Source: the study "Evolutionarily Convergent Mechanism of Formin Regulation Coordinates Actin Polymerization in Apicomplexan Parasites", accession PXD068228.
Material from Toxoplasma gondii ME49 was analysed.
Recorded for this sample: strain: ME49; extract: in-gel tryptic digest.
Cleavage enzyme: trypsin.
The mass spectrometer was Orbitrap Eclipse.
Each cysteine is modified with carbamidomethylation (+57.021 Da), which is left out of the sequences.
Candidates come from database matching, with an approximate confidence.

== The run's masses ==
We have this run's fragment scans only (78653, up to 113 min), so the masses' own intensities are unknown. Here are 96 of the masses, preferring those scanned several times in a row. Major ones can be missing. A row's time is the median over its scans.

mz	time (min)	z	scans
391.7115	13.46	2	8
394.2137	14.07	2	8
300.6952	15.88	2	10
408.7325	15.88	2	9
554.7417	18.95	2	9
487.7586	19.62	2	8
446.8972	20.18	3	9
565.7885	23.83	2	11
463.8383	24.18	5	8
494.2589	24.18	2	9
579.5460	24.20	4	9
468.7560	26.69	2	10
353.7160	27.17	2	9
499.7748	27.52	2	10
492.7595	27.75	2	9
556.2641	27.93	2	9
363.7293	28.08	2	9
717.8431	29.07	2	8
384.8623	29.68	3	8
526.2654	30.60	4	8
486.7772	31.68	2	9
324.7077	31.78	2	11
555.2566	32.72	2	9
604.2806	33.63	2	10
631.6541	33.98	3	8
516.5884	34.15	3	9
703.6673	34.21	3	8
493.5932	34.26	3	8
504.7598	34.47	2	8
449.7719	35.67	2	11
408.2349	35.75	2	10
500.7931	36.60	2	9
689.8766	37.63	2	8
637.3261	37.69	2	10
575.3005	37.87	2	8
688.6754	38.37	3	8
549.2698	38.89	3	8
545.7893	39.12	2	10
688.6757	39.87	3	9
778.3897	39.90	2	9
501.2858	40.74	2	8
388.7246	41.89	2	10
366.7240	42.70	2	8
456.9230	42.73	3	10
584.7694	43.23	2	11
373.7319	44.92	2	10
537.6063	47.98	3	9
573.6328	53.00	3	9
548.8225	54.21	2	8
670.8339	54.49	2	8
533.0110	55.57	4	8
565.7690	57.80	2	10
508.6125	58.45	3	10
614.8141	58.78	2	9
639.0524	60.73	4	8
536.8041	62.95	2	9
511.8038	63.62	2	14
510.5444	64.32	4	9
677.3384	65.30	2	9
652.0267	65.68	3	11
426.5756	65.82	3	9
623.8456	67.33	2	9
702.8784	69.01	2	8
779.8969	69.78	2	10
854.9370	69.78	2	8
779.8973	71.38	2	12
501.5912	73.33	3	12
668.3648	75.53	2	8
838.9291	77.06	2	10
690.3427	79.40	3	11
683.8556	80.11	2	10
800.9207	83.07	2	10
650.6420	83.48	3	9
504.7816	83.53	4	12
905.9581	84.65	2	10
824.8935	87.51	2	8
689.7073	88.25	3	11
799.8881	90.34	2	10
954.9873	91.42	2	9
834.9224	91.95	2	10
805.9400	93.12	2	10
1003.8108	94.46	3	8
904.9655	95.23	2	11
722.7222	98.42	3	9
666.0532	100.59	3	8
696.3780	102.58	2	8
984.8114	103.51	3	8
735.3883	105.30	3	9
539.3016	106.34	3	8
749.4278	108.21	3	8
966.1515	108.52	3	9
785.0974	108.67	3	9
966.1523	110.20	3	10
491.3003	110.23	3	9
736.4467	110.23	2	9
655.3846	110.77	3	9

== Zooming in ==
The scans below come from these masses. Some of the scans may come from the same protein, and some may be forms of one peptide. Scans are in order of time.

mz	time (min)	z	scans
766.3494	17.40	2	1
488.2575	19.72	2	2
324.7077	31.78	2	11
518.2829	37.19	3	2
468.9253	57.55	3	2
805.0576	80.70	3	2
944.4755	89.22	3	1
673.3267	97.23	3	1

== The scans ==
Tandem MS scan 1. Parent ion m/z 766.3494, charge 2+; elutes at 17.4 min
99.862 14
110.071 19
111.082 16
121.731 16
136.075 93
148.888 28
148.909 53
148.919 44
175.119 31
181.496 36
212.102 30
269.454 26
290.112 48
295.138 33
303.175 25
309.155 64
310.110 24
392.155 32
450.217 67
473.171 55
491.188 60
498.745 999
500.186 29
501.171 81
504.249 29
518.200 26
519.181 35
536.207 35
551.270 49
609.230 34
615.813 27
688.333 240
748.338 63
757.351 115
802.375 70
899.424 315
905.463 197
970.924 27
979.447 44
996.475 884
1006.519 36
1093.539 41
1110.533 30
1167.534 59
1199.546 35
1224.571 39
Top candidate: GSYGGNPPNPSGGSAGR [high, 99%]
Source protein: DUF74 family protein, putative (TGME49_211300, A0A125YY70)
Fragment ions: 498.745 -> y11++ | 996.475 -> y11 | 899.424 -> y10 | 688.333 -> y8 | 757.351 -> parent-H2O++ | 136.075 -> immonium Y | 802.375 -> y9 | 450.217 -> y10++ | 309.155 -> internal NPP | 1167.534 -> y13 | 290.112 -> b3-H2O | 979.447 -> y11-NH3 | 1224.571 -> y14 | 519.181 -> b6-NH3 | 536.207 -> b6 | 392.155 -> internal YGGN | 175.119 -> y1 | 212.102 -> internal NP | 1110.533 -> y12 | 504.249 -> y6 | 518.200 -> b6-H2O | 303.175 -> y3

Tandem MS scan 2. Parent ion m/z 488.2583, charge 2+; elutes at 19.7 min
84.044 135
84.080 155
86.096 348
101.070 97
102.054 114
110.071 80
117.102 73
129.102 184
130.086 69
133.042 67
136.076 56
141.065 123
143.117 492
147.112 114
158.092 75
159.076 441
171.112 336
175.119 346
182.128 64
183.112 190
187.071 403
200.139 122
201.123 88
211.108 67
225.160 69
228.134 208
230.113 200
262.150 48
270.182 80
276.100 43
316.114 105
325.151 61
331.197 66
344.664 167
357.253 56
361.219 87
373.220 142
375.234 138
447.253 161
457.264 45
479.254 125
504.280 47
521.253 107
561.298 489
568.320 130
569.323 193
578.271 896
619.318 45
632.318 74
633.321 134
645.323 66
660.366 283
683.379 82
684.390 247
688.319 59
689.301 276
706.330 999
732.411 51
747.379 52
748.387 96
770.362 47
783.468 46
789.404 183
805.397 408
Top candidate: GLVQGCSVR [high, 99%]
Source protein: DUF74 family protein, putative (TGME49_211300, A0A125YY70)
Fragment ions: 706.330 -> y6 | 578.271 -> y5 | 143.117 -> a2 | 805.397 -> y7 | 86.096 -> immonium L/I | 175.119 -> y1 | 171.112 -> b2 | 689.301 -> y6-NH3 | 228.134 -> internal VQ | 344.664 -> y6-H2O++ | 84.044 -> immonium Q-NH3 | 479.254 -> parent-H2O++ | 200.139 -> internal VQ-CO | 521.253 -> y4 | 101.070 -> immonium Q | 361.219 -> y3 | 270.182 -> b3 | 158.092 -> y1-NH3 | 133.042 -> immonium C(cam) | 688.319 -> y6-H2O

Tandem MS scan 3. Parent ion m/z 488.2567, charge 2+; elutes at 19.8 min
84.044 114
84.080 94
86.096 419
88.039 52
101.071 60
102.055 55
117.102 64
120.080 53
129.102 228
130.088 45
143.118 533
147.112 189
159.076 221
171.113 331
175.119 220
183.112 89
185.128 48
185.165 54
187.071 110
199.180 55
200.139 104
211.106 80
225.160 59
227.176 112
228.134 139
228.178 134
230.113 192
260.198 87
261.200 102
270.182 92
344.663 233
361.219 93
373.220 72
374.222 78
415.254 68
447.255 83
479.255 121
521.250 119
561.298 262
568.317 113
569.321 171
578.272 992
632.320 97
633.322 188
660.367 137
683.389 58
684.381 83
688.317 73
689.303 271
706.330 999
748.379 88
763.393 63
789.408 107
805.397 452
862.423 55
Same precursor as scan 2 and at about the same time. Shared peaks include that scan's b2, b3, y1, y3, y4, y5, y6 and y7.
Top candidate: GLVQGCSVR [high, 99%]
Source protein: DUF74 family protein, putative (TGME49_211300, A0A125YY70)
Fragment ions: 706.330 -> y6 | 578.272 -> y5 | 143.118 -> a2 | 805.397 -> y7 | 86.096 -> immonium L/I | 171.113 -> b2 | 689.303 -> y6-NH3 | 344.663 -> y6-H2O++ | 175.119 -> y1 | 228.134 -> internal VQ | 521.250 -> y4 | 84.044 -> immonium Q-NH3 | 200.139 -> internal VQ-CO | 361.219 -> y3 | 270.182 -> b3 | 688.317 -> y6-H2O | 101.071 -> immonium Q

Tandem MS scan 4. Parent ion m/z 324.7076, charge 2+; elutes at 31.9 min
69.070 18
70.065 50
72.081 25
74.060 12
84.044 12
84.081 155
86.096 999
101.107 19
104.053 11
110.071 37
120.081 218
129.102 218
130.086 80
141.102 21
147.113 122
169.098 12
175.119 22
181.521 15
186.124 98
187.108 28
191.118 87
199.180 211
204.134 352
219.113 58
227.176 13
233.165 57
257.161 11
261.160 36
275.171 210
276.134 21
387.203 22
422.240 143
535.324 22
Top candidate: no peptide assigned

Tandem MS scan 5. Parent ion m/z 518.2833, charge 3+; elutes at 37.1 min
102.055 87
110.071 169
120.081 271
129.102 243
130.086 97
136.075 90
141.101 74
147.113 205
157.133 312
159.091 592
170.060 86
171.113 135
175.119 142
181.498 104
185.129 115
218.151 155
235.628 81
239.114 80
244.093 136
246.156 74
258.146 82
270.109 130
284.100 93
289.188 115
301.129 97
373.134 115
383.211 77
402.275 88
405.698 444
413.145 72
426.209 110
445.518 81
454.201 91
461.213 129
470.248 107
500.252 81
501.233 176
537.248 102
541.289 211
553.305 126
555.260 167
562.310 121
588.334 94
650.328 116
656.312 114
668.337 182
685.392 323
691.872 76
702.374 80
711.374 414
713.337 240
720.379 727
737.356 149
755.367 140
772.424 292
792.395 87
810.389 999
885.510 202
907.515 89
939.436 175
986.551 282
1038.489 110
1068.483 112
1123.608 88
Top candidate: IGGTTHTLSPGELAAK [high, 99%]
Source protein: Bestrophin (TGME49_319620, A0A125YV75)
Fragment ions: 720.379 -> y15++ | 711.374 -> y15-H2O++ | 685.392 -> y7 | 772.424 -> y8 | 986.551 -> y10 | 129.102 -> y1-H2O | 147.113 -> y1 | 885.510 -> y9 | 668.337 -> b7 | 110.071 -> immonium H | 218.151 -> y2 | 171.113 -> b2 | 553.305 -> y11-H2O++ | 562.310 -> y11++ | 650.328 -> b7-H2O | 289.188 -> y3 | 130.086 -> y1-NH3 | 588.334 -> y6 | 402.275 -> y4 | 1123.608 -> y11 | 102.055 -> immonium E | 691.872 -> y14++

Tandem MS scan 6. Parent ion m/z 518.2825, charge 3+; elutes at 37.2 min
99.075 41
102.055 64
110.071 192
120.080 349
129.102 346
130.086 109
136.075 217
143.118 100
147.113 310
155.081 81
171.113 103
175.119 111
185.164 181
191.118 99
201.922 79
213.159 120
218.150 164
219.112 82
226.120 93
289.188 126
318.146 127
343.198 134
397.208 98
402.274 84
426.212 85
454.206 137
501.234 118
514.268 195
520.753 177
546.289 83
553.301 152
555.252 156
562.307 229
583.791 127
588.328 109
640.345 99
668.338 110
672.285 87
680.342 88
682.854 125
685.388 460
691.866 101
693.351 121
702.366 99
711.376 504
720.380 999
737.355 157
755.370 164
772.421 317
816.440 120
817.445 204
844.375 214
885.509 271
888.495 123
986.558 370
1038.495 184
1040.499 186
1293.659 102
Same precursor as scan 5 and at about the same time. The peaks in common include scan 5's y6, y7, y8, y9, y10, y11++, y14++ and y15++.
Top candidate: IGGTTHTLSPGELAAK [high, 99%]
Source protein: Bestrophin (TGME49_319620, A0A125YV75)
Fragment ions: 720.380 -> y15++ | 711.376 -> y15-H2O++ | 685.388 -> y7 | 986.558 -> y10 | 129.102 -> y1-H2O | 772.421 -> y8 | 147.113 -> y1 | 885.509 -> y9 | 562.307 -> y11++ | 110.071 -> immonium H | 218.150 -> y2 | 553.301 -> y11-H2O++ | 343.198 -> y7++ | 289.188 -> y3 | 682.854 -> y14-H2O++ | 668.338 -> b7 | 130.086 -> y1-NH3 | 588.328 -> y6 | 171.113 -> b2 | 691.866 -> y14++ | 143.118 -> a2 | 640.345 -> a7 | 397.208 -> internal PGEL | 402.274 -> y4 | 155.081 -> internal PG | 102.055 -> immonium E

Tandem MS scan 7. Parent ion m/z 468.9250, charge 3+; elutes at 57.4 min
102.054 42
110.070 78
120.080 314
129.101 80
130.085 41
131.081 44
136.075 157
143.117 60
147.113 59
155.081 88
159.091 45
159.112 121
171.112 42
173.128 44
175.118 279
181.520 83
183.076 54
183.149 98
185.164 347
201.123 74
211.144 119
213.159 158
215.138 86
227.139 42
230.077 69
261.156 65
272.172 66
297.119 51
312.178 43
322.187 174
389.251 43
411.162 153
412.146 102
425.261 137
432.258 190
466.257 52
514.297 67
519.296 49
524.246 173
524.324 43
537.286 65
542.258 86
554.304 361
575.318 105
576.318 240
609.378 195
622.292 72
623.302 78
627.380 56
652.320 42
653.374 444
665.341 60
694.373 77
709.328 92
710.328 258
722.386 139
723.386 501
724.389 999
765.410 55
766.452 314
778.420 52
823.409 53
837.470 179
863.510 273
Top candidate: QANDLPLVELHR [high, 99%]
Source protein: Bestrophin (TGME49_319620, A0A125YV75)
Fragment ions: 653.374 -> y5 | 554.304 -> y4 | 766.452 -> y6 | 175.118 -> y1 | 863.510 -> y7 | 432.258 -> y7++ | 524.246 -> b5-H2O | 411.162 -> b4-H2O | 425.261 -> y3 | 412.146 -> b4-NH3 | 542.258 -> b5 | 110.070 -> immonium H | 183.076 -> b2-NH3 | 297.119 -> b3-NH3 | 312.178 -> y2 | 102.054 -> immonium E

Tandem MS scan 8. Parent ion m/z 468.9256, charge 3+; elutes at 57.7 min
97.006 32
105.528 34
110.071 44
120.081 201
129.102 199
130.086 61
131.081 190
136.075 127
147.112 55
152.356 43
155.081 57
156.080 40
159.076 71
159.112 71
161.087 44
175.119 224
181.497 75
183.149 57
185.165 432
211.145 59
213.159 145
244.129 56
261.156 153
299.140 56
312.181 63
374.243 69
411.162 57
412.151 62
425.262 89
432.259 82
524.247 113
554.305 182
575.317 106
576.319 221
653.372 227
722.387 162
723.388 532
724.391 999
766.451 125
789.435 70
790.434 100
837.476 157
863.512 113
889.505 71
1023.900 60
Same precursor as scan 7 and at about the same time. Recurring here: that scan's y1, y2, y3, y4, y5, y6, y7 and y7++.
Top candidate: QANDLPLVELHR [high, 99%]
Source protein: Bestrophin (TGME49_319620, A0A125YV75)
Fragment ions: 653.372 -> y5 | 175.119 -> y1 | 554.305 -> y4 | 766.451 -> y6 | 524.247 -> b5-H2O | 863.512 -> y7 | 425.262 -> y3 | 432.259 -> y7++ | 312.181 -> y2 | 412.151 -> b4-NH3 | 411.162 -> b4-H2O | 110.071 -> immonium H

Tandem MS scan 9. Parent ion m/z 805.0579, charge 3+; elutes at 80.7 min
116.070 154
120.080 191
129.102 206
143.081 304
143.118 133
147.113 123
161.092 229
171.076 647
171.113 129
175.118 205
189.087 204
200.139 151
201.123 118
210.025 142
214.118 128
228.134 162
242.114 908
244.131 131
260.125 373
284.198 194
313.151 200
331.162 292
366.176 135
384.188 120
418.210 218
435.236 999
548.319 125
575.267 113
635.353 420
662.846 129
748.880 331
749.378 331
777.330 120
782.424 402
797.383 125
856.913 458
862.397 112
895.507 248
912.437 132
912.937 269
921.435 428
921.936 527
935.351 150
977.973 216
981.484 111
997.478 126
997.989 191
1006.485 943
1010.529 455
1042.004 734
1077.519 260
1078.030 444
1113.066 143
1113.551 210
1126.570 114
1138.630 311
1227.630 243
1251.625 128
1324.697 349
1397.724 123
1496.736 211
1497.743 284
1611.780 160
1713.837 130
Top candidate: STAAAGLETDGDGEKDLFSIPYR [high, 99%]
Source protein: Bestrophin (TGME49_319620, A0A125YV75)
Fragment ions: 435.236 -> y3 | 1006.485 -> y18++ | 242.114 -> b3-H2O | 1042.004 -> y19++ | 171.076 -> b2-H2O | 921.936 -> y16++ isotope | 856.913 -> y15++ | 1010.529 -> y8 | 1078.030 -> y20++ isotope | 921.435 -> y16++ | 635.353 -> y5 | 782.424 -> y6 | 260.125 -> b3 | 1324.697 -> y11 | 749.378 -> y13++ isotope | 748.880 -> y13++ | 1138.630 -> y9 | 143.081 -> internal AA | 331.162 -> b4 | 1497.743 -> y13 isotope | 912.937 -> y16-H2O++ isotope | 1077.519 -> y20++ | 895.507 -> y7 | 161.092 -> a2 | 418.210 -> y3-NH3 | 977.973 -> y17++ | 1496.736 -> y13 | 175.118 -> y1 | 189.087 -> b2 | 313.151 -> b4-H2O | 120.080 -> immonium F | 997.989 -> y18-H2O++ isotope | 1611.780 -> y14 | 143.118 -> internal GL-CO | 912.437 -> y16-H2O++ | 244.131 -> internal KD | 171.113 -> internal GL | 662.846 -> y11++ | 214.118 -> internal AAA | 997.478 -> y18-H2O++ | 548.319 -> y4 | 797.383 -> y14-H2O++ | 384.188 -> b5-H2O | 201.123 -> internal SI

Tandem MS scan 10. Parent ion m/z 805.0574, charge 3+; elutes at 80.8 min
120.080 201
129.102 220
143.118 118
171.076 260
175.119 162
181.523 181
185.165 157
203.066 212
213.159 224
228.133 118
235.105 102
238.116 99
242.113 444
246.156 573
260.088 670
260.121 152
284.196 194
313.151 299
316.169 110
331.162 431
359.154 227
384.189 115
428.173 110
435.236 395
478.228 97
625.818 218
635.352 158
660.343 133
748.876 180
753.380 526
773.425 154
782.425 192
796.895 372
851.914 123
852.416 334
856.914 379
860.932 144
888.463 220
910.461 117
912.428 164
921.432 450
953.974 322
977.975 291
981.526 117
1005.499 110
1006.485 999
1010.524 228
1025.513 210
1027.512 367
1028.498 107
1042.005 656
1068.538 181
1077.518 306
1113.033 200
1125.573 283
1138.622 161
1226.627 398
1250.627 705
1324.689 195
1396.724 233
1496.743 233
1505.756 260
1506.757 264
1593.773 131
Same precursor as scan 9 and at about the same time. Recurring here: scan 9's y13, y13++, y15++, y16++, y17++, y18++, y19++ and y20++.
Top candidate: STAAAGLETDGDGEKDLFSIPYR [high, 99%]
Source protein: Bestrophin (TGME49_319620, A0A125YV75)
Fragment ions: 1006.485 -> y18++ | 1250.627 -> y10-NH3 | 1042.005 -> y19++ | 921.432 -> y16++ | 242.113 -> b3-H2O | 331.162 -> b4 | 435.236 -> y3 | 856.914 -> y15++ | 1077.518 -> y20++ | 313.151 -> b4-H2O | 977.975 -> y17++ | 171.076 -> b2-H2O | 1496.743 -> y13 | 1010.524 -> y8 | 625.818 -> y10-NH3++ | 120.080 -> immonium F | 1113.033 -> y21++ | 1324.689 -> y11 | 782.425 -> y6 | 748.876 -> y13++ | 912.428 -> y16-H2O++ | 175.119 -> y1 | 1138.622 -> y9 | 635.352 -> y5 | 260.121 -> b3 | 1593.773 -> y14-H2O | 384.189 -> b5-H2O

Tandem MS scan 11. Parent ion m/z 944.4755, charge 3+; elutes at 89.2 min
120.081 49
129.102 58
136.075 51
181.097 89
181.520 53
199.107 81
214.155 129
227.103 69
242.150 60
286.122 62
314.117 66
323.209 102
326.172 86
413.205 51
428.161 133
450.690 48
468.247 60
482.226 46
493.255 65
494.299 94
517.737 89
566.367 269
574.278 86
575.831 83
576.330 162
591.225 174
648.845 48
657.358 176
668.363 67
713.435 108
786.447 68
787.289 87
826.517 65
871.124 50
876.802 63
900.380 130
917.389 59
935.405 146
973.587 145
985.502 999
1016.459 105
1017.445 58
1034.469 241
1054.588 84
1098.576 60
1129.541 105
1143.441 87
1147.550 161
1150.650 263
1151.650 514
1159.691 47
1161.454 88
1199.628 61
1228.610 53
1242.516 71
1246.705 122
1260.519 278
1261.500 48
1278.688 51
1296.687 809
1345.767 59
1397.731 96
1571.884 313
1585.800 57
Top candidate: QISTSESSDVLVSTTPTIPGYSITGYK [fairly high, 90%]
Source protein: DUF74 family protein, putative (TGME49_211300, A0A125YY70)
Fragment ions: 985.502 -> y9 | 1296.687 -> y12 | 1034.469 -> b10 | 1147.550 -> b11 | 935.405 -> b9 | 214.155 -> a2 | 1016.459 -> b10-H2O | 1129.541 -> b11-H2O | 1397.731 -> y13 | 181.097 -> internal TP-H2O | 326.172 -> y6-NH3++ | 199.107 -> internal TP | 668.363 -> y6 | 493.255 -> y9++ | 1199.628 -> y11 | 468.247 -> y4 | 1098.576 -> y10 | 242.150 -> b2 | 917.389 -> b9-H2O | 1017.445 -> b10-NH3 | 129.102 -> y1-H2O | 1585.800 -> y15 | 1228.610 -> b12-H2O | 136.075 -> immonium Y | 413.205 -> b4-NH3 | 1278.688 -> y12-H2O | 648.845 -> y12++

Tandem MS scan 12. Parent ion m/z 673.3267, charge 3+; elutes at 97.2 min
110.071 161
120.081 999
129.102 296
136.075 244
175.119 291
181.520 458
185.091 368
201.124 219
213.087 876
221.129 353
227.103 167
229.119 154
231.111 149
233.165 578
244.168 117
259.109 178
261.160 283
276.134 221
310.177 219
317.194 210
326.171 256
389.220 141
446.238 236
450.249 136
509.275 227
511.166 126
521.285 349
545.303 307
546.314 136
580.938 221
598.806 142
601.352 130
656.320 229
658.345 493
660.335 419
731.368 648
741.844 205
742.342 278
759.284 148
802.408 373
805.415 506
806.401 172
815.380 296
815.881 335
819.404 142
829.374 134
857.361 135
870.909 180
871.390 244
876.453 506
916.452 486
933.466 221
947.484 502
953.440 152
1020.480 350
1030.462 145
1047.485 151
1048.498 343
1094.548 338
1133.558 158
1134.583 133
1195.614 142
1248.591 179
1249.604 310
Top candidate: IFQFGDDTFAAFHAFQR [high, 99%]
Source protein: Bestrophin (TGME49_319620, A0A125YV75)
Fragment ions: 120.081 -> immonium F | 233.165 -> a2 | 805.415 -> y6 | 876.453 -> y7 | 947.484 -> y8 | 658.345 -> y5 | 521.285 -> y4 | 1094.548 -> y9 | 815.881 -> y14++ isotope | 815.380 -> y14++ | 175.119 -> y1 | 261.160 -> b2 | 742.342 -> y13++ isotope | 741.844 -> y13++ | 110.071 -> immonium H | 1195.614 -> y10 | 389.220 -> b3 | 450.249 -> y3
Likely also present: TFCAYDVIMNAADVEAAR (3+, m/z 672.98): 317.194 -> y3 | 446.238 -> y4 | 545.303 -> y5 | 660.335 -> y6 | 731.368 -> y7 | 802.408 -> y8 | 916.452 -> y9

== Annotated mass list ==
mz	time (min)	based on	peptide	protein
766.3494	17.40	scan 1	GSYGGNPPNPSGGSAGR	DUF74 family protein, putative (A0A125YY70)
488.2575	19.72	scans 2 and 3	GLVQGCSVR	DUF74 family protein, putative (A0A125YY70)
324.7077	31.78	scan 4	unknown	-
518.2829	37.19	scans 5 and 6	IGGTTHTLSPGELAAK	Bestrophin (A0A125YV75)
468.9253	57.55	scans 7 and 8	QANDLPLVELHR	Bestrophin (A0A125YV75)
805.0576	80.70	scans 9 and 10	STAAAGLETDGDGEKDLFSIPYR	Bestrophin (A0A125YV75)
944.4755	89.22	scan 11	QISTSESSDVLVSTTPTIPGYSITGYK	DUF74 family protein, putative (A0A125YY70)
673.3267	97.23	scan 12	IFQFGDDTFAAFHAFQR	Bestrophin (A0A125YV75)

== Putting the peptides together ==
- Scans 1, 2, 3 and 11: 3 peptides of DUF74 family protein, putative (TGME49_211300, A0A125YY70). These scans cover residues 234-250 and 258-293 of its 373 residues.
- Scans 5, 6, 7, 8, 9, 10 and 12: 4 peptides of Bestrophin (TGME49_319620, A0A125YV75). These scans cover residues 289-300, 519-541, 650-666 and 850-865 of its 878 residues.